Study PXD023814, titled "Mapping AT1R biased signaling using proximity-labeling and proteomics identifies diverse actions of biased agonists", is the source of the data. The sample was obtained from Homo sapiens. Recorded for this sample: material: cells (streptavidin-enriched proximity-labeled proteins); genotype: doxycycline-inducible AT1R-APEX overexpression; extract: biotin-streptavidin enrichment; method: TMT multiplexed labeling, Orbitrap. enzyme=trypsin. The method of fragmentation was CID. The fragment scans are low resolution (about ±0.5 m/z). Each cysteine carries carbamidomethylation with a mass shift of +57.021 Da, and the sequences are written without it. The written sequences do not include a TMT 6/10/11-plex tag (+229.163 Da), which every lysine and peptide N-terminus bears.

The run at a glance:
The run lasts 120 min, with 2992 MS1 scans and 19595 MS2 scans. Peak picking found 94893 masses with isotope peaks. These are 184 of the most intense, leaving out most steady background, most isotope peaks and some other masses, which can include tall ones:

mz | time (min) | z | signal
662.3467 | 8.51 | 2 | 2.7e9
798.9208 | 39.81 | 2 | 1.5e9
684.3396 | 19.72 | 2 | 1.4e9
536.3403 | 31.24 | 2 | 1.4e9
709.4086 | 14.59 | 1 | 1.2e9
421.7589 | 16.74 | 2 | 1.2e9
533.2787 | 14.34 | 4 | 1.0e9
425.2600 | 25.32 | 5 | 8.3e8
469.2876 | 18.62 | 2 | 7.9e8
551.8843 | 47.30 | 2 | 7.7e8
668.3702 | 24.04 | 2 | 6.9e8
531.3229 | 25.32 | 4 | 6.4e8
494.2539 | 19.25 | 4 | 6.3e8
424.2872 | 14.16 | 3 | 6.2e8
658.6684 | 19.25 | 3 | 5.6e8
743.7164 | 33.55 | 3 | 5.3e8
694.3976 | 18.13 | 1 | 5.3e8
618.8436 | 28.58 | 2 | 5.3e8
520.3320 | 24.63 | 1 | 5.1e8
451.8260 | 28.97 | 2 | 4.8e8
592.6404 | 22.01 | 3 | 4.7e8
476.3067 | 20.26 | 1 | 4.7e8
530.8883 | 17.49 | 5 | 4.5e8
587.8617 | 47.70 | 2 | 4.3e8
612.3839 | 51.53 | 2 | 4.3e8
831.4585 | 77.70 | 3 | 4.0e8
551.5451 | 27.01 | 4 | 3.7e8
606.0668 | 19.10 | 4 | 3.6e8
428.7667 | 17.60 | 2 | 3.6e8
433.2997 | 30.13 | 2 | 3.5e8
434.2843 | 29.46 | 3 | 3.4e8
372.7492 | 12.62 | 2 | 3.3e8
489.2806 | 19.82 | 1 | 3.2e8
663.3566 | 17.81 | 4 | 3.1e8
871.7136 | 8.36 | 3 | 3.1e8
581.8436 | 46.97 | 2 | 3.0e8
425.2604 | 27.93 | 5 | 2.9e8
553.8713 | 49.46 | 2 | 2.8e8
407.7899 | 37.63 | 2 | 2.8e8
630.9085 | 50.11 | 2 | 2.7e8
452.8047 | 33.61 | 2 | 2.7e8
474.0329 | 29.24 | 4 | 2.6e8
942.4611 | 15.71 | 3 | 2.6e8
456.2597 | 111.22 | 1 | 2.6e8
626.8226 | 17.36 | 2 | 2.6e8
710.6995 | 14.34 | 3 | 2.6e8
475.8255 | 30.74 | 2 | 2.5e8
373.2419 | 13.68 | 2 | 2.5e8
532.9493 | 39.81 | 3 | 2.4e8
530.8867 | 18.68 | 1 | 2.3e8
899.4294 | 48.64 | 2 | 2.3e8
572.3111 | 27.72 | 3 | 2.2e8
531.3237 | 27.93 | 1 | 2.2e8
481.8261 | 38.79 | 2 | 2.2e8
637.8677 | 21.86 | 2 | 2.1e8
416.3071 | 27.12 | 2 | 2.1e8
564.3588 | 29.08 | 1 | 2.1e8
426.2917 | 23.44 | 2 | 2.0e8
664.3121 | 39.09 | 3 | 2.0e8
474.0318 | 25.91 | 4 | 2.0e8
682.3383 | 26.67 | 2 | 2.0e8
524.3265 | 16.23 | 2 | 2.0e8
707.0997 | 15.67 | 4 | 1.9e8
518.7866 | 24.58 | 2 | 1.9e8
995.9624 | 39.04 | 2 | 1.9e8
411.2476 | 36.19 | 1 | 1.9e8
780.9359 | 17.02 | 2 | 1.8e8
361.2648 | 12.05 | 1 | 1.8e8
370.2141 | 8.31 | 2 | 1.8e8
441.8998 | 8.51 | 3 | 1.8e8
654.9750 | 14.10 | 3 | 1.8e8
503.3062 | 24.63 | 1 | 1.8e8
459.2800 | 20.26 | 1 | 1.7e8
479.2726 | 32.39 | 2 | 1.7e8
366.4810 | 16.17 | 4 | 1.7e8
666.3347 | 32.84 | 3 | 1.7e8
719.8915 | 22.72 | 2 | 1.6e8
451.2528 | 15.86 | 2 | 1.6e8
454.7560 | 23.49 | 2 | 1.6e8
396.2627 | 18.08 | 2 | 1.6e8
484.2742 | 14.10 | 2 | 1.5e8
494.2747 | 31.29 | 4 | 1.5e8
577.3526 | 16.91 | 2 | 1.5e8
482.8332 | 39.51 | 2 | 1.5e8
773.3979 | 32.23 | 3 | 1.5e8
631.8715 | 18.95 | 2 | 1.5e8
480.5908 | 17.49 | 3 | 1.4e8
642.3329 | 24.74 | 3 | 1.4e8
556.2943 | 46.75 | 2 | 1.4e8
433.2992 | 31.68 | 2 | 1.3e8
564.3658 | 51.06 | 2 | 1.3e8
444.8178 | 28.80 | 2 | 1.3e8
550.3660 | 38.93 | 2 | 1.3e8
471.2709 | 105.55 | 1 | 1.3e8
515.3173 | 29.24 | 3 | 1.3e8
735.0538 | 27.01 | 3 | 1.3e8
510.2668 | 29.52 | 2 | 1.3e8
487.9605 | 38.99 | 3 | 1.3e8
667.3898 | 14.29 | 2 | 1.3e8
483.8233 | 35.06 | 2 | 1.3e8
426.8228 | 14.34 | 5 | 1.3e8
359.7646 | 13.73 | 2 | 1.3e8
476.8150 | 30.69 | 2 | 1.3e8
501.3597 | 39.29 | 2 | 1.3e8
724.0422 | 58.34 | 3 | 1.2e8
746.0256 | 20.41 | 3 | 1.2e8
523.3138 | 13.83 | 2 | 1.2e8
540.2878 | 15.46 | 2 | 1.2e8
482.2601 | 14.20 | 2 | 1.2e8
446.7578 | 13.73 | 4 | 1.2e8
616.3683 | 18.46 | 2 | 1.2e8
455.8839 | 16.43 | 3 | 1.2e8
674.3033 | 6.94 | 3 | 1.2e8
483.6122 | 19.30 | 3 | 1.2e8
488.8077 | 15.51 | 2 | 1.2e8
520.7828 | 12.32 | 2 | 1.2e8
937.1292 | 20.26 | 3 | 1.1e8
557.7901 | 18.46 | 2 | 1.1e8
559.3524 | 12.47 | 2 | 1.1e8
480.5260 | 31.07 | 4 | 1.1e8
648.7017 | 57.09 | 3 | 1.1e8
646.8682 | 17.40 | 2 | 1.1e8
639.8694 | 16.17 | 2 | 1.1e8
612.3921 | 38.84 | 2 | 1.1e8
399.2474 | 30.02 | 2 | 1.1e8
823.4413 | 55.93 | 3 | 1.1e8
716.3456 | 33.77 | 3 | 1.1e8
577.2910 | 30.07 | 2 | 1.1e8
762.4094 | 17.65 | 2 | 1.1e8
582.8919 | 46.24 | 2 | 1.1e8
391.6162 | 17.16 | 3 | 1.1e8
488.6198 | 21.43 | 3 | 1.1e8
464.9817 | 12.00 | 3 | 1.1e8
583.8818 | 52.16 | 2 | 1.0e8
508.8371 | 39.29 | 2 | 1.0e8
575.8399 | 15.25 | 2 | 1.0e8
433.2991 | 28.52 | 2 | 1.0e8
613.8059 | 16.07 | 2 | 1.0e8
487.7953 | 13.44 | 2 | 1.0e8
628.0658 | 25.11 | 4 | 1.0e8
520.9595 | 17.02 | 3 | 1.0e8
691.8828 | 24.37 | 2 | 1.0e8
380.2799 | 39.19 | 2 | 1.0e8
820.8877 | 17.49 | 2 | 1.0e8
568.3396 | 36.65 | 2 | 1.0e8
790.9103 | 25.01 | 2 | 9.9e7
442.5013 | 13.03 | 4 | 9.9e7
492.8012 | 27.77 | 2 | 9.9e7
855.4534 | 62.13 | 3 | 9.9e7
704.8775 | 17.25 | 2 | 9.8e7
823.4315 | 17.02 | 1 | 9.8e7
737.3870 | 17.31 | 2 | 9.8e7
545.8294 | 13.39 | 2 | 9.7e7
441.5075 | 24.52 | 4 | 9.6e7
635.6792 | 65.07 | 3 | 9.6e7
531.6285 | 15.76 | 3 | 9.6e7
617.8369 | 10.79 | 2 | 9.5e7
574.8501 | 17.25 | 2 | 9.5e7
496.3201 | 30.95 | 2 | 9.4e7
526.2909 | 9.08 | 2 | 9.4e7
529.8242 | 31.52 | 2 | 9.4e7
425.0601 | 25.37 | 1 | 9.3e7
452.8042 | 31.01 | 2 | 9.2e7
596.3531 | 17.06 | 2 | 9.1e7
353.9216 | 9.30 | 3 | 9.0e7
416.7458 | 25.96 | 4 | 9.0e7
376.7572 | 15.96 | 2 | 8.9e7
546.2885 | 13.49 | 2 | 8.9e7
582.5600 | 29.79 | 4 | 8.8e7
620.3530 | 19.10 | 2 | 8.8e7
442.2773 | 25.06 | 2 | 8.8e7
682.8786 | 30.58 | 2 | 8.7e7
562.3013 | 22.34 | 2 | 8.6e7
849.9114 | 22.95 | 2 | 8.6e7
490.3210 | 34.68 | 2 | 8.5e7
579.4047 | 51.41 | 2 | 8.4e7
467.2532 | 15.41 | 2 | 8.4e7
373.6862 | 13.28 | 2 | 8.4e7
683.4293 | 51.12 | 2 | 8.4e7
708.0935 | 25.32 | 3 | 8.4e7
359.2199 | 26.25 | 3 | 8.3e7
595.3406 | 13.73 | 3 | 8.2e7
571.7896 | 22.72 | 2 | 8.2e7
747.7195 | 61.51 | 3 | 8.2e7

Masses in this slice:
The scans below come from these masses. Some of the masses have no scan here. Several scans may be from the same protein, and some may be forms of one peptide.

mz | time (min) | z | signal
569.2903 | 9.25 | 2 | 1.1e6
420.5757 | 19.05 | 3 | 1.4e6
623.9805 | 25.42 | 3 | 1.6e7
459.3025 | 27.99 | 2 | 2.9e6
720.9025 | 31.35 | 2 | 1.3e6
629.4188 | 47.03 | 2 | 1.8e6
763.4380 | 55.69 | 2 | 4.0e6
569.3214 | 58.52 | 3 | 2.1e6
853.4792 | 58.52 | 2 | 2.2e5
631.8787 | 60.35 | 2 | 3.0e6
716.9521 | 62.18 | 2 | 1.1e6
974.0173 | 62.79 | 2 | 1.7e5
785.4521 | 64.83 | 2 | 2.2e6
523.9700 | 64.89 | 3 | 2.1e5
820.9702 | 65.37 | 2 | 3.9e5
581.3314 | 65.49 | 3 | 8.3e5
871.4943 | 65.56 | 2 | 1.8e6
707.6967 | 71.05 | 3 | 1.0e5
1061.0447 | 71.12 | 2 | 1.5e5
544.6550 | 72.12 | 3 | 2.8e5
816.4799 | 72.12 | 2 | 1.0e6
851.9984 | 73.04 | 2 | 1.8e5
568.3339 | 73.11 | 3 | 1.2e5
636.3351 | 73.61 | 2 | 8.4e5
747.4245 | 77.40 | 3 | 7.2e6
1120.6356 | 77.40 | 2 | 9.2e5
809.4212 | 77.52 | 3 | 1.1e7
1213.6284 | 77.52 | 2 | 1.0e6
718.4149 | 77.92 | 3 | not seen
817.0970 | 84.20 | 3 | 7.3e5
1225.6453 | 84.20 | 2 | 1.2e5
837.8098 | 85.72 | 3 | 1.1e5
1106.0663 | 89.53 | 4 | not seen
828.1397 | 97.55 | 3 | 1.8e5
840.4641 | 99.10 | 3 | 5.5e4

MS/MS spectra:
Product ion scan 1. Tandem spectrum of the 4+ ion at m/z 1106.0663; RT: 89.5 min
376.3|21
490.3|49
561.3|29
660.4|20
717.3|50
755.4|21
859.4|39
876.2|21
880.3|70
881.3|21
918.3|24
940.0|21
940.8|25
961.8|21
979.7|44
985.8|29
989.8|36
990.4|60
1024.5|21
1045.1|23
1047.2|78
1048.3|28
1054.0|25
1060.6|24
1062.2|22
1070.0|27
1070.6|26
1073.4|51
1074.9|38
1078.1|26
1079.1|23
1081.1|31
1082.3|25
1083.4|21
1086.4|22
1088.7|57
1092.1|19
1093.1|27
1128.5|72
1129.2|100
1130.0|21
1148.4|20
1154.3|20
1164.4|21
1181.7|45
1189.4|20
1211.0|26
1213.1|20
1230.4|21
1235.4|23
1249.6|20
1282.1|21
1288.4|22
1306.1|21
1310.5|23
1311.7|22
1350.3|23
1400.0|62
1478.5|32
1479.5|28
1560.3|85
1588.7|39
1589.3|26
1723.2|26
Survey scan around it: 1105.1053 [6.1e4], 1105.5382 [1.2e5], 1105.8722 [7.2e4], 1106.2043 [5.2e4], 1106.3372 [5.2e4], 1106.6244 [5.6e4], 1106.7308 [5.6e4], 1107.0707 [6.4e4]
Identified fragments: 376.3 -> y1 +K | 490.3 -> y2 +N | 561.3 -> y3 +A | 660.4 -> y4 +V | 717.3 -> y5 +G | 880.3 -> y6 +Y | 979.7 -> y7 +V | 918.3 -> b6 | 859.4 -> b13^2+ | 940.8 -> b14^2+ +Y | 990.4 -> b15^2+ +V | 1047.2 -> b16^2+ +N | 1128.5 -> b17^2+ +Y | 1306.1 -> b21^2+ | 1478.5 -> b25^2+ | 1588.7 -> b27^2+ +YG | 1213.1 -> y22-H2O^2+ | 881.3 -> y6 M+1
First choice: YMGSHIPESPLQFYVNYPNSGSVSAYGPGLVYGVANK
Conf.: 90%
Runners-up: none found

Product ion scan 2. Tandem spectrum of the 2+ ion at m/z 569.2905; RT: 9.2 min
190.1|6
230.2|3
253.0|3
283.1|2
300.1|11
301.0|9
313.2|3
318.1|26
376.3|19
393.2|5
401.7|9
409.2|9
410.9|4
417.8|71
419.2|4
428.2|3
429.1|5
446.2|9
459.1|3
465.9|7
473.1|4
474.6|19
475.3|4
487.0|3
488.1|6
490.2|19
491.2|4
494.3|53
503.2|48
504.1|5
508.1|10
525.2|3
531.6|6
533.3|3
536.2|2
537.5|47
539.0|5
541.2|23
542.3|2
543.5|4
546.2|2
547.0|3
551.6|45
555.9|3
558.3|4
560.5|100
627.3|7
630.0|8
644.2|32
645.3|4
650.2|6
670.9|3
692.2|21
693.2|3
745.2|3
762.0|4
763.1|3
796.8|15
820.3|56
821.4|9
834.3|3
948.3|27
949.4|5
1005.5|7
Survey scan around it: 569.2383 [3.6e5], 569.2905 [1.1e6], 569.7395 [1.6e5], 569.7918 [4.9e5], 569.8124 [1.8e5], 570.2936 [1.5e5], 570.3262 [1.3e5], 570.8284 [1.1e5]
Identified fragments: 190.1 -> y2 +GN | 318.1 -> y3 +Q | 446.2 -> y4 +Q | 547.0 -> y5 +T | 644.2 -> y6 +P | 745.2 -> y7 +T | 393.2 -> b1 +Y | 494.3 -> b2 +T | 692.2 -> b4 +PT | 820.3 -> b5 +Q | 948.3 -> b6 +Q | 1005.5 -> b7 +G | 300.1 -> y3-H2O | 429.1 -> y4-NH3 | 560.5 -> precursor-H2O^2+ | 645.3 -> y6 M+1 | 693.2 -> b4 M+1 | 821.4 -> b5 M+1 | 949.4 -> b6 M+1
First choice: YTPTQQGN
Conf.: 99%
Runners-up: none found

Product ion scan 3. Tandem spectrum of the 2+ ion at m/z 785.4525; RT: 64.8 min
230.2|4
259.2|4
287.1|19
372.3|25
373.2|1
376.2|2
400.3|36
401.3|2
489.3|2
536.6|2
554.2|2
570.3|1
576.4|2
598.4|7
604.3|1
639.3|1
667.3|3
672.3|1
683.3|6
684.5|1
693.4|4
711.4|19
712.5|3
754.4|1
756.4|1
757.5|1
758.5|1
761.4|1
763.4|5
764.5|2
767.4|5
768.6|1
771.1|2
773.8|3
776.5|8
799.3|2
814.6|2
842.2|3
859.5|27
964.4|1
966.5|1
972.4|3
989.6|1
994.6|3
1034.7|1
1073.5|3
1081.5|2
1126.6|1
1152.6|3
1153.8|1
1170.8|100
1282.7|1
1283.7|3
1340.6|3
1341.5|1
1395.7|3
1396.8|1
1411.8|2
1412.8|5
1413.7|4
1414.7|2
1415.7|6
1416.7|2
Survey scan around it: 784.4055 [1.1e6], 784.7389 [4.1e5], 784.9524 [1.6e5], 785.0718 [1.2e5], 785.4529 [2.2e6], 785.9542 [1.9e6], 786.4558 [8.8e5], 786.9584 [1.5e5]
Identified fragments: 489.3 -> y5 | 576.4 -> y6 +S | 859.5 -> y8 +PW | 972.4 -> y9 +L | 1073.5 -> y10 +T | 1170.8 -> y11 +P | 1283.7 -> y12 +I | 287.1 -> b1 +G | 400.3 -> b2 +I | 598.4 -> b4 +PT | 711.4 -> b5 +L | 994.6 -> b7 +PW | 1282.7 -> b11 | 1395.7 -> b12 +L | 1152.6 -> y11-H2O | 693.4 -> b5-H2O | 259.2 -> a1 | 372.3 -> a2 | 683.3 -> a5 | 776.5 -> precursor-H2O^2+ | 401.3 -> b2 M+1 | 712.5 -> b5 M+1 | 1153.8 -> y11-H2O M+1 | 1396.8 -> b12 M+1
First choice: GIPTLPWSGSGLR
Conf.: 99%
Runners-up: none found

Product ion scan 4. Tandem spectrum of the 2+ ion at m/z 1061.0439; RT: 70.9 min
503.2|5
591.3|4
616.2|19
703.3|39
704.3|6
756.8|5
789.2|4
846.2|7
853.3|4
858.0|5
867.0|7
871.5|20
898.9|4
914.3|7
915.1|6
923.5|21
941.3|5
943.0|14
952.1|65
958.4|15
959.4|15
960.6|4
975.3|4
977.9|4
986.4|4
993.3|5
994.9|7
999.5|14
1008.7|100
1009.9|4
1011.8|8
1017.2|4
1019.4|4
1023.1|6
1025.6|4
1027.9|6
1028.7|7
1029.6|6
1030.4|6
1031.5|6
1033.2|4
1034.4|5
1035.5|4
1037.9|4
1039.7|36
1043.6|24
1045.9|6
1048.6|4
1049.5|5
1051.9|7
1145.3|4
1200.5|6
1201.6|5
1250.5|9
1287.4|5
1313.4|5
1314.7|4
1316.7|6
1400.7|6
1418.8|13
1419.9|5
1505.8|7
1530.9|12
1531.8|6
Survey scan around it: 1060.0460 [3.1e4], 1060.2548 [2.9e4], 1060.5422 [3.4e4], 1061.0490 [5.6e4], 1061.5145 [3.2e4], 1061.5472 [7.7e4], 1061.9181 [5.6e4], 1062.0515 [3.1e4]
Identified fragments: 591.3 -> y6 | 1250.5 -> y13 | 1418.8 -> y15 +PA | 503.2 -> b3 +EGS | 616.2 -> b4 +L | 703.3 -> b5 +S | 871.5 -> b7 +PA | 958.4 -> b8 +S | 1316.7 -> b12 | 1530.9 -> b14 +TL | 853.3 -> b7-H2O | 1039.7 -> b9-H2O | 1419.9 -> y15 M+1 | 1531.8 -> b14 M+1
First choice: EGSLSPASVGSDTLSDLGIS
Conf.: 90%
Runners-up: none found

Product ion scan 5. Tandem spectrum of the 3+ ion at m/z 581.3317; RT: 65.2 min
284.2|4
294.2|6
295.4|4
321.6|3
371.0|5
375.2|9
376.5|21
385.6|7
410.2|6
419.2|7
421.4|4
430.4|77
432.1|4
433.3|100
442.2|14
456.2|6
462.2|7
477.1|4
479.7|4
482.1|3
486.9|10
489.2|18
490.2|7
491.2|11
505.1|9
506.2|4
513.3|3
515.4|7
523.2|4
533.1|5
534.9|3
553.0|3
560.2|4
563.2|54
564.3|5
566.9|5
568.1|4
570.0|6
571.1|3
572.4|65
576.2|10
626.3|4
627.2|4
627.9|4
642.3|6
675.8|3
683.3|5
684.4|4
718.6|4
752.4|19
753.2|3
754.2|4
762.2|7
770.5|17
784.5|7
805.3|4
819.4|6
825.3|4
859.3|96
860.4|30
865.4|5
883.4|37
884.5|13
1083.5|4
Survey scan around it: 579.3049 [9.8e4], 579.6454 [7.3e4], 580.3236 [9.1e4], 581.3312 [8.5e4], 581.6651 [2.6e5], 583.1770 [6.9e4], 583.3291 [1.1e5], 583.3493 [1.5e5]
Against scan 3, this peptide measures about 172.08 Da heavier. The peaks in common include that scan's y5, y6 and y8. Moved by the same mass: scan 3's b2 to 572.4 (b4 here), b4 to 770.5 (b6 here), b5 to 883.4 (b7 here).
Identified fragments: 432.1 -> y4 | 489.2 -> y5 +G | 576.2 -> y6 +S | 762.2 -> y7 +W | 859.3 -> y8 +P | 430.4 -> y8^2+ | 486.9 -> y9^2+ +L | 642.3 -> y12^2+ +IPT | 572.4 -> b4 | 770.5 -> b6 +PT | 883.4 -> b7 +L | 442.2 -> b7^2+ | 491.2 -> b8^2+ +P | 752.4 -> b6-H2O | 433.3 -> b7-H2O^2+ | 490.2 -> y5 M+1 | 753.2 -> b6-H2O M+1 | 860.4 -> y8 M+1 | 884.5 -> b7 M+1
First choice: TAGIPTLPWSGSGLR
Conf.: 99%
Runners-up: none found

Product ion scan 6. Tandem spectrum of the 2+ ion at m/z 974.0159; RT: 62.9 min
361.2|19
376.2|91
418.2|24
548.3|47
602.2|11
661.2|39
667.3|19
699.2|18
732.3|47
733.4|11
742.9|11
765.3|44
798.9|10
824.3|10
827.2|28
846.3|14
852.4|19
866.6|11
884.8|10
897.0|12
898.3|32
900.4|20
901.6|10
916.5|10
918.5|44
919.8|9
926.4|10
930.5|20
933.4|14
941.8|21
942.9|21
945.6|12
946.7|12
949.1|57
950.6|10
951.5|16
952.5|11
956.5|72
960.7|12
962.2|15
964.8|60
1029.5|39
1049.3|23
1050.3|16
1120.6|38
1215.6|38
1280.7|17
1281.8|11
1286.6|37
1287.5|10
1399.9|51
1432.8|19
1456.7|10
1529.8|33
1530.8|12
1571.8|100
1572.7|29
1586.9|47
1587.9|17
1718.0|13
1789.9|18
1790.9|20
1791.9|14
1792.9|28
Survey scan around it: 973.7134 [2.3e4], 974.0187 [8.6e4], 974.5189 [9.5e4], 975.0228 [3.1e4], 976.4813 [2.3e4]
Identified fragments: 376.2 -> y1 +K | 548.3 -> y3 +GD | 661.2 -> y4 +L | 732.3 -> y5 +A | 918.5 -> y6 +W | 1120.6 -> y8 +AM | 1432.8 -> y11 +PSQ | 1529.8 -> y12 +P | 765.3 -> y12^2+ | 1586.9 -> y13 +G | 361.2 -> b1 +M | 418.2 -> b2 +G | 699.2 -> b5 +PPS | 827.2 -> b6 +Q | 898.3 -> b7 +A | 1029.5 -> b8 +M | 1215.6 -> b9 +W | 1286.6 -> b10 +A | 1456.7 -> b12 +LG | 1571.8 -> b13 +D | 900.4 -> y6-H2O | 964.8 -> precursor-H2O^2+ | 733.4 -> y5 M+1 | 901.6 -> y6-H2O M+1 | 1287.5 -> b10 M+1 | 1530.8 -> y12 M+1 | 1572.7 -> b13 M+1 | 1587.9 -> y13 M+1
First choice: MGPPSQAMWALGDK
Conf.: 99%
Runners-up: none found

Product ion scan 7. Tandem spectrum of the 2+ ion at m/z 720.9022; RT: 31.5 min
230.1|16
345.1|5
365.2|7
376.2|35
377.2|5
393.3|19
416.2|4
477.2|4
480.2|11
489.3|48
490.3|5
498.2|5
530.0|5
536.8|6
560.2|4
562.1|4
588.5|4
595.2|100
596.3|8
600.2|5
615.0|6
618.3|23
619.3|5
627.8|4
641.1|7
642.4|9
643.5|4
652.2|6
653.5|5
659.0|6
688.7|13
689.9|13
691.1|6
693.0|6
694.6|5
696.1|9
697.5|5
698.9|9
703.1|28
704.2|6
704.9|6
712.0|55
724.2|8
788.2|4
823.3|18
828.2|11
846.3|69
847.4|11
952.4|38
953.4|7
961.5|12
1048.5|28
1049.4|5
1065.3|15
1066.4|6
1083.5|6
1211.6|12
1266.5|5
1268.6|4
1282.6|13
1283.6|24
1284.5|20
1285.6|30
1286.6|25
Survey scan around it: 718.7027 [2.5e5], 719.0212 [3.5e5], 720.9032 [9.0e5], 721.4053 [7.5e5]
Identified fragments: 376.2 -> y1 +K | 489.3 -> y2 +L | 618.3 -> y3 +E | 846.3 -> y5 +EV | 961.5 -> y6 +D | 1048.5 -> y7 +S | 393.3 -> b1 +Y | 480.2 -> b2 +S | 595.2 -> b3 +D | 724.2 -> b4 +E | 823.3 -> b5 +V | 952.4 -> b6 +E | 1065.3 -> b7 +L | 365.2 -> a1 | 712.0 -> precursor-H2O^2+ | 377.2 -> y1 M+1 | 490.3 -> y2 M+1 | 596.3 -> b3 M+1 | 619.3 -> y3 M+1 | 847.4 -> y5 M+1 | 953.4 -> b6 M+1 | 1049.4 -> y7 M+1 | 1066.4 -> b7 M+1
First choice: YSDEVELK
Conf.: 99%
Runners-up: none found

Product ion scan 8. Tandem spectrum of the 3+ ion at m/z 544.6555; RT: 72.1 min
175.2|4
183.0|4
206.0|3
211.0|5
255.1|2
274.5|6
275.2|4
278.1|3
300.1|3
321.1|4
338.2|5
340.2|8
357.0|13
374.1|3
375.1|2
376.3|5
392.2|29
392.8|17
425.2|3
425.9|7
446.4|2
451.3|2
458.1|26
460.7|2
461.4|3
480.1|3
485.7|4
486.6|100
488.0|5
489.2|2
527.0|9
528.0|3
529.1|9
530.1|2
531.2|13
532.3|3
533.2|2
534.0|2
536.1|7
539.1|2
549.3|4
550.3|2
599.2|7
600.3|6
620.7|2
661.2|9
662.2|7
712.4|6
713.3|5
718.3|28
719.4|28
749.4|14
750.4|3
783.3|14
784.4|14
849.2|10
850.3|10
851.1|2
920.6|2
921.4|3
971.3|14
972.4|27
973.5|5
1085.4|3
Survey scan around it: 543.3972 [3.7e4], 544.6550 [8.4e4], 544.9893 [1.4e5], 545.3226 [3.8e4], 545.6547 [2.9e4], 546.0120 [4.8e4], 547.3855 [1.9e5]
Identified fragments: 338.2 -> y2 +YR | 451.3 -> y3 +L | 274.5 -> y4^2+ +P | 661.2 -> y5 +I | 718.3 -> y6 +G | 849.2 -> y7 +M | 425.2 -> y7^2+ | 460.7 -> y8^2+ +A | 599.2 -> b3 +QLQ | 712.4 -> b4 +I | 783.3 -> b5 +A | 392.2 -> b5^2+ | 458.1 -> b6^2+ +M | 971.3 -> b7 +G | 486.6 -> b7^2+ | 531.2 -> y4-NH3 | 532.3 -> y4-NH3 M+1
First choice: QLQIAMGIPLYR
Conf.: 99%
Runners-up: none found

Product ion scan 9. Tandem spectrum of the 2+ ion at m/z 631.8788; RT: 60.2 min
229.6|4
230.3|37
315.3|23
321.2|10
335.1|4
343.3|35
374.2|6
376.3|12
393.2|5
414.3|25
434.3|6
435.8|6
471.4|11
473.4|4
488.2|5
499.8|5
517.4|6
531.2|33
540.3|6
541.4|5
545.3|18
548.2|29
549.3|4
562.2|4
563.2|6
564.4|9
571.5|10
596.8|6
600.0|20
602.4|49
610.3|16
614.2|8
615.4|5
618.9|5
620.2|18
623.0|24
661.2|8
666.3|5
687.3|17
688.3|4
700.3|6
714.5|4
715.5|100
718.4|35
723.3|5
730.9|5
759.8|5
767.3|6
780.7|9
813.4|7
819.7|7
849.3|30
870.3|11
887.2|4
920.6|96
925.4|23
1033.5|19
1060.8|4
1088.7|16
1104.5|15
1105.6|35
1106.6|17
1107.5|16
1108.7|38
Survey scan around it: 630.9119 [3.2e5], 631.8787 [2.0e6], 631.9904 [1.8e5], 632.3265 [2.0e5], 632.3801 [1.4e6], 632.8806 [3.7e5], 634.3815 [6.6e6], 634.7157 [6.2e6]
Relative to scan 8, the neutral mass is about 369.20 Da lighter. Recurring here: that scan's y6 and y7. Shifted by that mass: that scan's b4 to 343.3 (b1 here), b5 to 414.3 (b2 here), b7 to 602.4 (b4 here).
Identified fragments: 548.2 -> y4 | 718.4 -> y6 +GI | 849.3 -> y7 +M | 920.6 -> y8 +A | 343.3 -> b1 +I | 414.3 -> b2 +A | 545.3 -> b3 +M | 602.4 -> b4 +G | 715.5 -> b5 +I | 925.4 -> b7 +PL | 1088.7 -> b8 +Y | 321.2 -> y2-NH3 | 434.3 -> y3-NH3 | 315.3 -> a1 | 517.4 -> a3 | 1060.8 -> a8 | 623.0 -> precursor-H2O^2+ | 549.3 -> y4 M+1
First choice: IAMGIPLYR
Conf.: 99%
Runners-up: none found

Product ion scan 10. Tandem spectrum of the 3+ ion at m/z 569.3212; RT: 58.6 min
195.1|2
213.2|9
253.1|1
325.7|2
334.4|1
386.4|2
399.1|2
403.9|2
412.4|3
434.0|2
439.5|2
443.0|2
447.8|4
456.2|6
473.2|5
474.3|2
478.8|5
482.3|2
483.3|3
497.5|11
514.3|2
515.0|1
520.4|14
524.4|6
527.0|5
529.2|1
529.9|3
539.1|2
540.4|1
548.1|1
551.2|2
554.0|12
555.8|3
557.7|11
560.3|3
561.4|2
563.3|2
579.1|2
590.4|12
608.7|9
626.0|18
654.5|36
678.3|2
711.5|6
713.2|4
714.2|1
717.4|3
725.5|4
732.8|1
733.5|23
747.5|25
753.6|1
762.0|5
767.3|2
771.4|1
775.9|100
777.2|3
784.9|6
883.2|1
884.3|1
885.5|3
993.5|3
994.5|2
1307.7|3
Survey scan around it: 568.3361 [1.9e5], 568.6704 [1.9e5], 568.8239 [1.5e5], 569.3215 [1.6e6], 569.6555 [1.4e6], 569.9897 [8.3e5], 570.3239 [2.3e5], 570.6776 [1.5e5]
Identified fragments: 213.2 -> y2 +GH | 399.1 -> y3 +W | 456.2 -> y4 +G | 527.0 -> y5 +A | 713.2 -> y6 +W | 555.8 -> y10^2+ | 412.4 -> b5^2+ | 447.8 -> b6^2+ +A | 993.5 -> b7 +V | 497.5 -> b7^2+ | 590.4 -> b8^2+ +W | 626.0 -> b9^2+ +A | 1307.7 -> b10 +G | 654.5 -> b10^2+ | 747.5 -> b11^2+ +W | 775.9 -> b12^2+ +G | 195.1 -> y2-H2O | 563.3 -> precursor-H2O^3+ | 714.2 -> y6 M+1 | 994.5 -> b7 M+1
First choice: RIPVQAVWAGWGH
Conf.: 99%
Runners-up: none found

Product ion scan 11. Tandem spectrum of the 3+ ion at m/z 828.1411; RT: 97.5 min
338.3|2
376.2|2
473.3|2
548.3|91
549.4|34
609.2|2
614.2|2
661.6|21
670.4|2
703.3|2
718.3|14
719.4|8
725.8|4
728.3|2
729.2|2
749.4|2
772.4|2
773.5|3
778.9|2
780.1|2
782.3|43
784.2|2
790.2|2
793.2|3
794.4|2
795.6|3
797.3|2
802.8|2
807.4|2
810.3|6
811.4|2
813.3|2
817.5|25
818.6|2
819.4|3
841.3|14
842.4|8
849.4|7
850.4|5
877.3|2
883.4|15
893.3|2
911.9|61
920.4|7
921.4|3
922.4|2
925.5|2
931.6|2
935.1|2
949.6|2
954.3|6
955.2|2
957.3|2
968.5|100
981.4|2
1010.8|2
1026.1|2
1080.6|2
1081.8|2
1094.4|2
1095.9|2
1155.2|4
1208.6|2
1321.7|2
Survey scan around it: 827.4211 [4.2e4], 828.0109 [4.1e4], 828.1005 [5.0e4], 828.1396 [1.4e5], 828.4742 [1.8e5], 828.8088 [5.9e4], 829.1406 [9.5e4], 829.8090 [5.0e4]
Relative to scan 8, the neutral mass is about 850.46 Da heavier. Shared peaks include that scan's y6 and y7. Shifted by that mass, divided by the ion's charge: that scan's b5^2+ to 817.5 (b14^2+ here), b6^2+ to 883.4 (b15^2+ here), b7^2+ to 911.9 (b16^2+ here).
Identified fragments: 548.3 -> y4 | 718.3 -> y6 +GI | 849.4 -> y7 +M | 728.3 -> b5 | 841.3 -> b6 +L | 661.6 -> b11^2+ | 782.3 -> b13^2+ +QI | 817.5 -> b14^2+ +A | 883.4 -> b15^2+ +M | 911.9 -> b16^2+ +G | 968.5 -> b17^2+ +I | 549.4 -> y4 M+1 | 719.4 -> y6 M+1 | 842.4 -> b6 M+1 | 850.4 -> y7 M+1
First choice: VADVNLPAAQLQIAMGIPLYR
Conf.: 99%
Runners-up: none found

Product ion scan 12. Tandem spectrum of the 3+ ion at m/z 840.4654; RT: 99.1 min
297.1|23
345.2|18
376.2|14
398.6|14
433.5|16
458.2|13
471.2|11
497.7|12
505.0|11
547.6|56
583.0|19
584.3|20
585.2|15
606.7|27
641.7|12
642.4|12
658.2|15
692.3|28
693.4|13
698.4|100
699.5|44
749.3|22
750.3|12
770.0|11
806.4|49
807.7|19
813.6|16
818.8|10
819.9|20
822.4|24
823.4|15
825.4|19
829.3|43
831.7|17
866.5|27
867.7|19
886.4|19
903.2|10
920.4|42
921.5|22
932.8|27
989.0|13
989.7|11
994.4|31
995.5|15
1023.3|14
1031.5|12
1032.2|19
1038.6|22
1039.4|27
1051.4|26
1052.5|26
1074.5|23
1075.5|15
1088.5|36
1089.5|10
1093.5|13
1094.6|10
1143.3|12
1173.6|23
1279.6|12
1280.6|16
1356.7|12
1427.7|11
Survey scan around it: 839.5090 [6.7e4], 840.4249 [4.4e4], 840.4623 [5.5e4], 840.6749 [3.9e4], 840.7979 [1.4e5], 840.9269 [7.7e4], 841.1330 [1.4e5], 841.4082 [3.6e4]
Identified fragments: 345.2 -> y3 +GLR | 458.2 -> y4 +L | 692.3 -> y6 +PH | 749.3 -> y7 +G | 806.4 -> y8 +G | 920.4 -> y9 +N | 1051.4 -> y10 +M | 583.0 -> y11^2+ +L | 1279.6 -> y12 +D | 471.2 -> b2 +QL | 584.3 -> b3 +L | 698.4 -> b4 +N | 866.5 -> b6 +PA | 994.4 -> b7 +Q | 1093.5 -> b8 +V | 886.4 -> b14^2+ | 1031.5 -> b17^2+ +GPH | 1088.5 -> b18^2+ +L | 693.4 -> y6 M+1 | 699.5 -> b4 M+1 | 750.3 -> y7 M+1 | 921.5 -> y9 M+1 | 995.5 -> b7 M+1 | 1094.6 -> b8 M+1
First choice: QLLNPAQVFDLMNGGPHLGLR
Conf.: 99%
Runners-up: none found

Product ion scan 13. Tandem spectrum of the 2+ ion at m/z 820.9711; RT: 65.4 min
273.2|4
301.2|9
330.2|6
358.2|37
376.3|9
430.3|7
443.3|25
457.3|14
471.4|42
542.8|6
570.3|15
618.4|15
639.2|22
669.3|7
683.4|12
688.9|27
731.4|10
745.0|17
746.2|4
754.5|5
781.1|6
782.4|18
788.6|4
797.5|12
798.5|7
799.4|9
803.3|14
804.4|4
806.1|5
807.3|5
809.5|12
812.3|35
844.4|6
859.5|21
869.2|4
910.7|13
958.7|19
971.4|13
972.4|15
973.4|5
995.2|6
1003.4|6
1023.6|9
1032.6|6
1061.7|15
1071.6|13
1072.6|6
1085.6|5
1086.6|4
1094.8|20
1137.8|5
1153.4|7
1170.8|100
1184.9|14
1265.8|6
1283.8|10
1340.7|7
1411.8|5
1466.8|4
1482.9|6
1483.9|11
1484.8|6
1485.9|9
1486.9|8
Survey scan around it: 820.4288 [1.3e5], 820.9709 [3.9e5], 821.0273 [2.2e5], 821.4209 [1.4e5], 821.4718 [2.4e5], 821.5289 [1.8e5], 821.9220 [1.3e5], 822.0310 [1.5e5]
Against scan 3, this peptide measures about 71.04 Da heavier. Recurring here: scan 3's y8, y9, y11 and y12. Moved by the same mass: scan 3's b1 to 358.2 (b2 here), b2 to 471.4 (b3 here), b4 to 669.3 (b5 here), b5 to 782.4 (b6 here), b12 to 1466.8 (b13 here).
Identified fragments: 859.5 -> y8 | 430.3 -> y8^2+ | 972.4 -> y9 +L | 1170.8 -> y11 +PT | 1283.8 -> y12 +I | 1340.7 -> y13 +G | 301.2 -> b1 +A | 358.2 -> b2 +G | 471.4 -> b3 +I | 669.3 -> b5 +PT | 782.4 -> b6 +L | 1466.8 -> b13 | 1265.8 -> y12-H2O | 273.2 -> a1 | 330.2 -> a2 | 443.3 -> a3 | 754.5 -> a6 | 812.3 -> precursor-H2O^2+ | 973.4 -> y9 M+1
First choice: AGIPTLPWSGSGLR
Conf.: 65%
Runners-up: something else [35%]

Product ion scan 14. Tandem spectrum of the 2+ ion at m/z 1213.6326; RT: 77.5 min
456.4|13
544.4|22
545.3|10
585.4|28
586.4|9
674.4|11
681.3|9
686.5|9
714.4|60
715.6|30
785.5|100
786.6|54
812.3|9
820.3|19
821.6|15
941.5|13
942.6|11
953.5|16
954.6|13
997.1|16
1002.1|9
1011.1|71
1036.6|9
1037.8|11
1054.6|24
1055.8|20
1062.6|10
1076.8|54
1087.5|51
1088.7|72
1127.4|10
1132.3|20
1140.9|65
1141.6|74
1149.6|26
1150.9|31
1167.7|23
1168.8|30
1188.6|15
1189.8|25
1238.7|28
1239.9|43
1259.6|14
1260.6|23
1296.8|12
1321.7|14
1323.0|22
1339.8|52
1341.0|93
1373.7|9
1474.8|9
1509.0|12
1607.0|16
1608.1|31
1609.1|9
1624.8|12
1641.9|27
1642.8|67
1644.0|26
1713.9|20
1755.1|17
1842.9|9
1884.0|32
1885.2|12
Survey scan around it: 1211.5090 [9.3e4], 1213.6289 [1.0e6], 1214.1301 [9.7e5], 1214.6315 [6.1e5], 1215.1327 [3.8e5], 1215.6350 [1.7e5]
Identified fragments: 544.4 -> y4 | 820.3 -> y6 +FE | 1087.5 -> y9 +PAV | 1188.6 -> y10 +T | 1259.6 -> y11 +A | 1641.9 -> y15 | 821.6 -> y15^2+ | 456.4 -> b2 +II | 585.4 -> b3 +E | 714.4 -> b4 +E | 785.5 -> b5 +A | 953.5 -> b7 +PA | 1054.6 -> b8 +T | 1167.7 -> b9 +I | 1238.7 -> b10 +A | 1339.8 -> b11 +T | 1607.0 -> b14 +PAV | 1140.9 -> b19^2+ | 1624.8 -> y15-NH3 | 1036.6 -> b8-H2O | 1149.6 -> b9-H2O | 1321.7 -> b11-H2O | 686.5 -> a4 | 545.3 -> y4 M+1 | 586.4 -> b3 M+1 | 715.6 -> b4 M+1 | 786.6 -> b5 M+1 | 1055.8 -> b8 M+1
First choice: IIEEAPATIATPAVFEHMEQ
Conf.: 99%
Runners-up: none found

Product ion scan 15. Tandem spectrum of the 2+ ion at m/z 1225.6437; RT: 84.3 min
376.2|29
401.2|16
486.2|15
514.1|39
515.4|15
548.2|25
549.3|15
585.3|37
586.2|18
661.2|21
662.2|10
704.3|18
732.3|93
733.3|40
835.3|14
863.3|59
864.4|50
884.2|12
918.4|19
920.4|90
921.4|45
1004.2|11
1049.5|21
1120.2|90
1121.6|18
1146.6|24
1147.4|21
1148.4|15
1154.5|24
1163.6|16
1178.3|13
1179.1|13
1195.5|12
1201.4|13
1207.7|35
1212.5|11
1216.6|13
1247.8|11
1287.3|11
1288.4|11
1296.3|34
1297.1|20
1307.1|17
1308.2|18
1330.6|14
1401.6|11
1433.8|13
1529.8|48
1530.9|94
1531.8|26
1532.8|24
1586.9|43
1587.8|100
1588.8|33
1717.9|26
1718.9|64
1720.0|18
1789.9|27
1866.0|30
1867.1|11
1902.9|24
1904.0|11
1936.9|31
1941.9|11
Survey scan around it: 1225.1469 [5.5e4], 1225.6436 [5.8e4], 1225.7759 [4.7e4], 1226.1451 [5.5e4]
Relative to scan 6, this peptide measures about 503.26 Da heavier. Recurring here: that scan's y1, y3, y4, y5, y6, y12 and y13. Moved by the same mass: that scan's b6 to 1330.6 (b11 here), b7 to 1401.6 (b12 here), b9 to 1718.9 (b14 here), b10 to 1789.9 (b15 here).
Identified fragments: 376.2 -> y1 +K | 548.2 -> y3 +GD | 661.2 -> y4 +L | 732.3 -> y5 +A | 918.4 -> y6 +W | 1049.5 -> y7 +M | 1529.8 -> y12 | 1586.9 -> y13 +G | 1717.9 -> y14 +M | 515.4 -> b3 +N(deam)GI | 1330.6 -> b11 | 1401.6 -> b12 +A | 1718.9 -> b14 +MW | 1789.9 -> b15 +A | 1902.9 -> b16 +L | 1941.9 -> b17-H2O | 1216.6 -> precursor-H2O^2+ | 662.2 -> y4 M+1 | 1720.0 -> b14 M+1 | 1904.0 -> b16 M+1
First choice: N(deam)GIAFMGPPSQAMWALGDK
Conf.: 80%
Runners-up: NGIAFMGPPSQ(deam)AMWALGDK [10%]

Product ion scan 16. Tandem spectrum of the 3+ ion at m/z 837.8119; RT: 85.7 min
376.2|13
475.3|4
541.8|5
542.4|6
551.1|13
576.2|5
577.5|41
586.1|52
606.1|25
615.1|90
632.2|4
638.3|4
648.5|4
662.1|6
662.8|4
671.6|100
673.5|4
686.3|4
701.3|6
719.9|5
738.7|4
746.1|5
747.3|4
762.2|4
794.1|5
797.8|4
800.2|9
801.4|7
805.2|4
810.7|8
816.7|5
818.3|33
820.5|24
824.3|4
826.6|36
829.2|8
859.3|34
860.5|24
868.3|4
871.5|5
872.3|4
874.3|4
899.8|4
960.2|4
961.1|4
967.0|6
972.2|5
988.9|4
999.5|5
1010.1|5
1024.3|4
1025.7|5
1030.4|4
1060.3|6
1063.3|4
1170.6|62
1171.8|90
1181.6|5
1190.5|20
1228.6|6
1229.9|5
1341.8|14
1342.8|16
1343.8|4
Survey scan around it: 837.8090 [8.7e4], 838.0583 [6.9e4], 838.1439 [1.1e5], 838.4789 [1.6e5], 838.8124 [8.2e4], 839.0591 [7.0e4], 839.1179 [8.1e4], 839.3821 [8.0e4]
Against scan 5, this peptide measures about 769.44 Da heavier. The peaks in common include that scan's y6, y7 and y8. Moved by the same mass: scan 5's b4 to 1341.8 (b12 here).
Identified fragments: 576.2 -> y6 | 762.2 -> y7 +W | 859.3 -> y8 +P | 1170.6 -> y11 +PTL | 586.1 -> y11^2+ | 871.5 -> b7 | 999.5 -> b8 +Q | 551.1 -> b9^2+ +T | 1171.8 -> b10 +A | 1228.6 -> b11 +G | 615.1 -> b11^2+ | 1341.8 -> b12 +I | 671.6 -> b12^2+ | 719.9 -> b13^2+ +P | 606.1 -> b11-H2O^2+ | 860.5 -> y8 M+1
First choice: IASSIVAQTAGIPTLPWSGSGLR
Conf.: 99%
Runners-up: none found

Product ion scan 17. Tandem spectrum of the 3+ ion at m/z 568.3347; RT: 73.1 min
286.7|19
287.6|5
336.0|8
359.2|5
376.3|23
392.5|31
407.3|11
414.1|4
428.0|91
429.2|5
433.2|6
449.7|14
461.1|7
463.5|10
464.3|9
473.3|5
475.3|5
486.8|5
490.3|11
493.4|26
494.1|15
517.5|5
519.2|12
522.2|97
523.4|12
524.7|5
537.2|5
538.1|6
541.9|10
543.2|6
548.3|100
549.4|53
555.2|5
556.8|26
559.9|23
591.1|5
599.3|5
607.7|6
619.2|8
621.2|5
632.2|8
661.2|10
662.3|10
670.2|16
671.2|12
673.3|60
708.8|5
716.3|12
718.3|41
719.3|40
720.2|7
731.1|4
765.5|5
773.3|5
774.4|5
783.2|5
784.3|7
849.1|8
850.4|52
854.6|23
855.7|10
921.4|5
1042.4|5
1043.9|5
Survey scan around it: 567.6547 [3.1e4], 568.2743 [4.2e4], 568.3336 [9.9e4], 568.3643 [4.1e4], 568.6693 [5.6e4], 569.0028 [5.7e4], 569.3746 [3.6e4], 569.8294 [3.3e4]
Compared with scan 8, this peptide measures about 71.04 Da heavier. Recurring here: that scan's y5, y6 and y7. Moved by the same mass, divided by the ion's charge: scan 8's b3 to 670.2 (b4 here), b5^2+ to 428.0 (b6^2+ here), b6^2+ to 493.4 (b7^2+ here), b7 to 1042.4 (b8 here), b7^2+ to 522.2 (b8^2+ here).
Identified fragments: 548.3 -> y4 | 661.2 -> y5 +I | 718.3 -> y6 +G | 849.1 -> y7 +M | 670.2 -> b4 | 428.0 -> b6^2+ +IA | 493.4 -> b7^2+ +M | 1042.4 -> b8 +G | 522.2 -> b8^2+ | 433.2 -> y3-H2O
First choice: AQLQIAMGIPLYR
Conf.: 99%
Runners-up: none found

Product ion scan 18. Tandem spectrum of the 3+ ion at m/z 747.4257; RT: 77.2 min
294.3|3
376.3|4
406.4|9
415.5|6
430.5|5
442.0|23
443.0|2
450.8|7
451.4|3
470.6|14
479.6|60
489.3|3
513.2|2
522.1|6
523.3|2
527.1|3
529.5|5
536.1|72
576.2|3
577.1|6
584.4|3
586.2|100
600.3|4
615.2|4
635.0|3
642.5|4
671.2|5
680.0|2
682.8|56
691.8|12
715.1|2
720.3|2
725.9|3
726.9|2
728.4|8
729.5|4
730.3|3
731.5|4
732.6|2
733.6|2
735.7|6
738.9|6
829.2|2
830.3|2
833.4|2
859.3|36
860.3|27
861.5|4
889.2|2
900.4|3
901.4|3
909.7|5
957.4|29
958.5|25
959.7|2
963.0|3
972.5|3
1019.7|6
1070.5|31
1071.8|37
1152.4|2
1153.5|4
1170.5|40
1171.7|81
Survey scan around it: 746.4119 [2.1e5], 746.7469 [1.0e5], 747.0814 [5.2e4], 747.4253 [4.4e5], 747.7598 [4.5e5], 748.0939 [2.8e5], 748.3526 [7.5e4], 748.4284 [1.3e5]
Against scan 16, this peptide measures about 271.16 Da lighter. Shared peaks include scan 16's y6, y8, y11 and y11^2+. Shifted by that mass: that scan's b7 to 600.3 (b4 here), b8 to 728.4 (b5 here), b10 to 900.4 (b7 here), b11 to 957.4 (b8 here), b12 to 1070.5 (b9 here).
Identified fragments: 489.3 -> y5 | 576.2 -> y6 +S | 859.3 -> y8 +PW | 972.5 -> y9 +L | 1170.5 -> y11 +PT | 586.2 -> y11^2+ | 642.5 -> y12^2+ +I | 600.3 -> b4 | 728.4 -> b5 +Q | 900.4 -> b7 +TA | 957.4 -> b8 +G | 1070.5 -> b9 +I | 584.4 -> b10^2+ +P | 691.8 -> b12^2+ +TL | 1153.5 -> y11-NH3 | 729.5 -> b5 M+1
First choice: SIVAQTAGIPTLPWSGSGLR
Conf.: 99%
Runners-up: none found

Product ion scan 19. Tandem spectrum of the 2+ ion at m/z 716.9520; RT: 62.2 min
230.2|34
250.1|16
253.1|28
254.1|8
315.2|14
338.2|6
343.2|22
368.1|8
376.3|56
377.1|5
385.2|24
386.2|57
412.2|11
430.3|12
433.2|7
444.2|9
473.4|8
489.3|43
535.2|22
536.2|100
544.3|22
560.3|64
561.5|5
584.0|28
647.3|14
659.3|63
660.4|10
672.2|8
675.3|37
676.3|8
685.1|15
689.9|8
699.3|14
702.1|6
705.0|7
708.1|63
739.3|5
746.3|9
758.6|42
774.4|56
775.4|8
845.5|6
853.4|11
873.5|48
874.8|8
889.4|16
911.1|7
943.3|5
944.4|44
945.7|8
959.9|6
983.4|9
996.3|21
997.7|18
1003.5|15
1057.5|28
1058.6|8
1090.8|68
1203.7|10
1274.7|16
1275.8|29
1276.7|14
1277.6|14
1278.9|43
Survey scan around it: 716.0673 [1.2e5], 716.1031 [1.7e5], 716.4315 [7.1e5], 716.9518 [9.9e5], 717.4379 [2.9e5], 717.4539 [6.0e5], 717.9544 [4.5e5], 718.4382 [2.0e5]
Identified fragments: 376.3 -> y1 +K | 489.3 -> y2 +L | 560.3 -> y3 +A | 659.3 -> y4 +V | 758.6 -> y5 +V | 889.4 -> y6 +M | 1003.5 -> y7 +N | 1090.8 -> y8 +S | 343.2 -> b1 +I | 430.3 -> b2 +S | 544.3 -> b3 +N | 675.3 -> b4 +M | 774.4 -> b5 +V | 873.5 -> b6 +V | 944.4 -> b7 +A | 1057.5 -> b8 +L | 412.2 -> b2-H2O | 315.2 -> a1 | 647.3 -> a4 | 845.5 -> a6 | 708.1 -> precursor-H2O^2+ | 377.1 -> y1 M+1 | 561.5 -> y3 M+1 | 660.4 -> y4 M+1 | 676.3 -> b4 M+1 | 775.4 -> b5 M+1 | 1058.6 -> b8 M+1
First choice: ISNMVVALK
Conf.: 99%
Runners-up: none found

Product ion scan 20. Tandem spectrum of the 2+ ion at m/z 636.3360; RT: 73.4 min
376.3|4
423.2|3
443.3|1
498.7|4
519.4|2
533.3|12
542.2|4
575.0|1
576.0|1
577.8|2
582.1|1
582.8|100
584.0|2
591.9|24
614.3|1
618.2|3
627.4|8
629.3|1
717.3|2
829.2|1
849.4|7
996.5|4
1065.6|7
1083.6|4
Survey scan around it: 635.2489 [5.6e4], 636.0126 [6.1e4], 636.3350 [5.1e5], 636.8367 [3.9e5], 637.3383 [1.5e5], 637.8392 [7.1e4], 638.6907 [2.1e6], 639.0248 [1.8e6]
Identified fragments: 423.2 -> y4 | 443.3 -> b2 +NV | 849.4 -> b5 +WGY | 996.5 -> b6 +F | 1083.6 -> b7 +S | 1065.6 -> b7-H2O | 627.4 -> precursor-H2O^2+
First choice: NVWGYFSVA
Conf.: 90%
Runners-up: none found

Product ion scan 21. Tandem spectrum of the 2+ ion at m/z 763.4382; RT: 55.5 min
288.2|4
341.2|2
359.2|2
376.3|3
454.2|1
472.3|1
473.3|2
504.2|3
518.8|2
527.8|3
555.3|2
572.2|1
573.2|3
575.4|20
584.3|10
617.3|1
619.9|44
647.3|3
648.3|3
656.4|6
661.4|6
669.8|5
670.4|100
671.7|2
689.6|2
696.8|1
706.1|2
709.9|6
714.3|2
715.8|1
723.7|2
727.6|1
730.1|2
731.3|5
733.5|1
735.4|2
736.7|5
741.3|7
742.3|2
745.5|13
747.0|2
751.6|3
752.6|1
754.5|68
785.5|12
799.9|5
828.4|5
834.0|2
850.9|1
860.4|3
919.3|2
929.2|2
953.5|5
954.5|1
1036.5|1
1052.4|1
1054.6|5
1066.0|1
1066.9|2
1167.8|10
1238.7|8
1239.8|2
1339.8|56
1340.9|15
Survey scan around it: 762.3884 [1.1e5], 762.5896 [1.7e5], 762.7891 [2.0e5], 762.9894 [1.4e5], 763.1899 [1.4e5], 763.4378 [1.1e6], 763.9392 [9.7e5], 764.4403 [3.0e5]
Compared with scan 14, the neutral mass is about 900.39 Da lighter. The peaks in common include scan 14's b4, b5, b7, b8, b9, b10 and b11. Moved by the same mass: that scan's y10 to 288.2 (y3 here), y11 to 359.2 (y4 here), y15 to 741.3 (y8 here).
Identified fragments: 288.2 -> y3 +TPA | 359.2 -> y4 +A | 573.2 -> y6 +TI | 741.3 -> y8 +PA | 714.3 -> b4 | 785.5 -> b5 +A | 953.5 -> b7 +PA | 1054.6 -> b8 +T | 1167.8 -> b9 +I | 1238.7 -> b10 +A | 1339.8 -> b11 +T | 555.3 -> y6-H2O | 754.5 -> precursor-H2O^2+ | 742.3 -> y8 M+1 | 954.5 -> b7 M+1 | 1239.8 -> b10 M+1 | 1340.9 -> b11 M+1
First choice: IIEEAPATIATPA
Conf.: 99%
Runners-up: none found

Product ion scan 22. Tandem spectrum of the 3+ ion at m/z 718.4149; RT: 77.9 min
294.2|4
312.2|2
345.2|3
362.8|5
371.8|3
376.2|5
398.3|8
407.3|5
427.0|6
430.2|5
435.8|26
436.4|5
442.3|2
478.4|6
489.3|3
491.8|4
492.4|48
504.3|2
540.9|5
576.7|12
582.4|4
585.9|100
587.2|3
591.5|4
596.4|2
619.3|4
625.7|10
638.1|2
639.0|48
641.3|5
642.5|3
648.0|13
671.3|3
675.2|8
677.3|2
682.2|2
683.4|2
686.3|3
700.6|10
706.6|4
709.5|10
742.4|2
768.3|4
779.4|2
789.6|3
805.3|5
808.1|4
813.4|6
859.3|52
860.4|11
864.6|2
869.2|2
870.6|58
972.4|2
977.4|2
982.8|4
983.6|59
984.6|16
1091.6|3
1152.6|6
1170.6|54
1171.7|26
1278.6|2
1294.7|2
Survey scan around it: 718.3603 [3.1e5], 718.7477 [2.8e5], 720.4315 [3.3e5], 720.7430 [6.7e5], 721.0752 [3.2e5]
Compared with scan 18, the neutral mass is about 87.03 Da lighter. Shared peaks include that scan's y5, y8, y9, y11 and y11^2+. Moved by the same mass, divided by the ion's charge: scan 18's b5 to 641.3 (b4 here), b7 to 813.4 (b6 here), b8 to 870.6 (b7 here), b9 to 983.6 (b8 here), b10^2+ to 540.9 (b9^2+ here).
Identified fragments: 345.2 -> y3 +GLR | 489.3 -> y5 +GS | 859.3 -> y8 +PWS | 430.2 -> y8^2+ | 972.4 -> y9 +L | 1170.6 -> y11 +PT | 585.9 -> y11^2+ | 706.6 -> y14^2+ +AGI | 442.3 -> b2 +IV | 641.3 -> b4 +AQ | 742.4 -> b5 +T | 813.4 -> b6 +A | 870.6 -> b7 +G | 435.8 -> b7^2+ | 983.6 -> b8 +I | 492.4 -> b8^2+ | 540.9 -> b9^2+ +P | 591.5 -> b10^2+ +T | 1294.7 -> b11 +L | 648.0 -> b11^2+ | 789.6 -> b13^2+ +PW | 576.7 -> y11-H2O^2+ | 639.0 -> b11-H2O^2+ | 860.4 -> y8 M+1 | 984.6 -> b8 M+1 | 1171.7 -> y11 M+1
First choice: IVAQTAGIPTLPWSGSGLR
Conf.: 99%
Runners-up: none found

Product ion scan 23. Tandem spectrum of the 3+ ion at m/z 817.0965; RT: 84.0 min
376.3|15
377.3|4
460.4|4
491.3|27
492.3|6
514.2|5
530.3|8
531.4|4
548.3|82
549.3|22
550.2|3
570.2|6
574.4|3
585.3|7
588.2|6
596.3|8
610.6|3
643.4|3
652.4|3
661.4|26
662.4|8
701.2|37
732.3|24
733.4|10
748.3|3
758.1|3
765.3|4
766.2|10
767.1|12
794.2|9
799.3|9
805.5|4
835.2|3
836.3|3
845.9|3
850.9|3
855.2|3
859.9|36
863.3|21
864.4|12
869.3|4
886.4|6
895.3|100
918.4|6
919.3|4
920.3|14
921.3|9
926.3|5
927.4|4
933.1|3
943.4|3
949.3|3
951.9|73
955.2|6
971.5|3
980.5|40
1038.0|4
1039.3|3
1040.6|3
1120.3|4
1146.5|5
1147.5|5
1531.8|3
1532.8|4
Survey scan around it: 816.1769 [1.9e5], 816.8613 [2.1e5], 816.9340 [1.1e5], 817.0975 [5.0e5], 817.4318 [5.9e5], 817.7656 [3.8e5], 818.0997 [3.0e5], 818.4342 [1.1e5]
Against scan 6, this peptide measures about 502.25 Da heavier. Recurring here: that scan's y1, y3, y4, y6 and y12^2+. Shifted by that mass: scan 6's b1 to 863.3 (b6 here), b2 to 920.3 (b7 here), b8 to 1531.8 (b13 here).
Identified fragments: 376.3 -> y1 +K | 491.3 -> y2 +D | 548.3 -> y3 +G | 661.4 -> y4 +L | 918.4 -> y6 +WA | 765.3 -> y12^2+ | 794.2 -> y13^2+ +G | 933.1 -> y15^2+ +FM | 514.2 -> b3 +NGI | 585.3 -> b4 +A | 863.3 -> b6 +FM | 920.3 -> b7 +G | 701.2 -> b12^2+ | 1531.8 -> b13 +M | 766.2 -> b13^2+ | 895.3 -> b15^2+ +WA | 951.9 -> b16^2+ +L | 530.3 -> y3-H2O | 643.4 -> y4-H2O | 732.3 -> y5 or b5 | 859.9 -> y14^2+ or b14^2+ | 377.3 -> y1 M+1 | 492.3 -> y2 M+1 | 531.4 -> y3-H2O M+1 | 549.3 -> y3 M+1 | 662.4 -> y4 M+1 | 864.4 -> b6 M+1 | 919.3 -> y6 M+1 | 921.3 -> b7 M+1
First choice: NGIAFMGPPSQAMWALGDK
Conf.: 99%
Runners-up: none found

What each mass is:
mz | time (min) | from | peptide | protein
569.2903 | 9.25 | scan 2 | YTPTQQGN | FLNB
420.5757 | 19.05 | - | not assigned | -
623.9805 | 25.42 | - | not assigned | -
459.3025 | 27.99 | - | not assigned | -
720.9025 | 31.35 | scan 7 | YSDEVELK | NEO1
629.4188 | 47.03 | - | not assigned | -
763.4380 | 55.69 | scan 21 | IIEEAPATIATPA | ACACA
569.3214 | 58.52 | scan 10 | RIPVQAVWAGWGH | ACACA (or a close relative)
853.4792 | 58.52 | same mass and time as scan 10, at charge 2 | RIPVQAVWAGWGH | ACACA (or a close relative)
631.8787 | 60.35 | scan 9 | IAMGIPLYR | ACACA
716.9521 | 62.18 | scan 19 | ISNMVVALK | ACACA (or a close relative)
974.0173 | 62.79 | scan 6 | MGPPSQAMWALGDK | ACACA
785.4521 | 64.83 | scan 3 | GIPTLPWSGSGLR | ACACA
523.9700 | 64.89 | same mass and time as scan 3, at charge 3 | GIPTLPWSGSGLR | ACACA
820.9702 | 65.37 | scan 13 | AGIPTLPWSGSGLR (uncertain) | ACACA, if the peptide is right
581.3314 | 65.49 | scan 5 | TAGIPTLPWSGSGLR | ACACA
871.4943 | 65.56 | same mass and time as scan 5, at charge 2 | TAGIPTLPWSGSGLR | ACACA
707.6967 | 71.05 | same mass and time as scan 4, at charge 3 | EGSLSPASVGSDTLSDLGIS | ACACA
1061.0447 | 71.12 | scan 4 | EGSLSPASVGSDTLSDLGIS | ACACA
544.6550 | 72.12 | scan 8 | QLQIAMGIPLYR | ACACA
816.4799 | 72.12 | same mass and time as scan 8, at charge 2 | QLQIAMGIPLYR | ACACA
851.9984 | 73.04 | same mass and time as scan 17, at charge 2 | AQLQIAMGIPLYR | ACACA
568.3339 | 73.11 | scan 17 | AQLQIAMGIPLYR | ACACA
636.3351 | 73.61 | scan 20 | NVWGYFSVA | ACACA (or a close relative)
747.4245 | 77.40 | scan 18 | SIVAQTAGIPTLPWSGSGLR | ACACA
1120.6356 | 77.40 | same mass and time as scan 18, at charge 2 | SIVAQTAGIPTLPWSGSGLR | ACACA
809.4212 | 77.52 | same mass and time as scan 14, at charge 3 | IIEEAPATIATPAVFEHMEQ | ACACA
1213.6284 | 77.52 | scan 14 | IIEEAPATIATPAVFEHMEQ | ACACA
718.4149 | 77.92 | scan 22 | IVAQTAGIPTLPWSGSGLR | ACACA
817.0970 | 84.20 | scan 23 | NGIAFMGPPSQAMWALGDK | ACACA
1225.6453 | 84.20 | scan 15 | N(deam)GIAFMGPPSQAMWALGDK (uncertain) | ACACA
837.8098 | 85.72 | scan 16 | IASSIVAQTAGIPTLPWSGSGLR | ACACA
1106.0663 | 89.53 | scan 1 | YMGSHIPESPLQFYVNYPNSGSVSAYGPGLVYGVANK | FLNB
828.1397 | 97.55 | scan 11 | VADVNLPAAQLQIAMGIPLYR | ACACA
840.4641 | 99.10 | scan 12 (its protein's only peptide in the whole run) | QLLNPAQVFDLMNGGPHLGLR | DGKH (or a close relative) (rests on one peptide)

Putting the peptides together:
- Scans 1 and 2: 2 peptides of Filamin-B (FLNB, O75369). These scans cover residues 910-917 and 1802-1838 of its 2602 residues.
- Scans 3, 4, 5, 6, 8, 9, 10, 11, 14, 15, 16, 17, 18, 19, 20, 21, 22 and 23: 17 peptides of Acetyl-CoA carboxylase 1 (ACACA, Q13085). These scans cover residues 46-65, 199-211, 225-266, 387-406, 452-472, 536-544 and 571-579 of its 2346 residues. 3 of the peptides could also come from a close relative. Scan 13 may belong here too.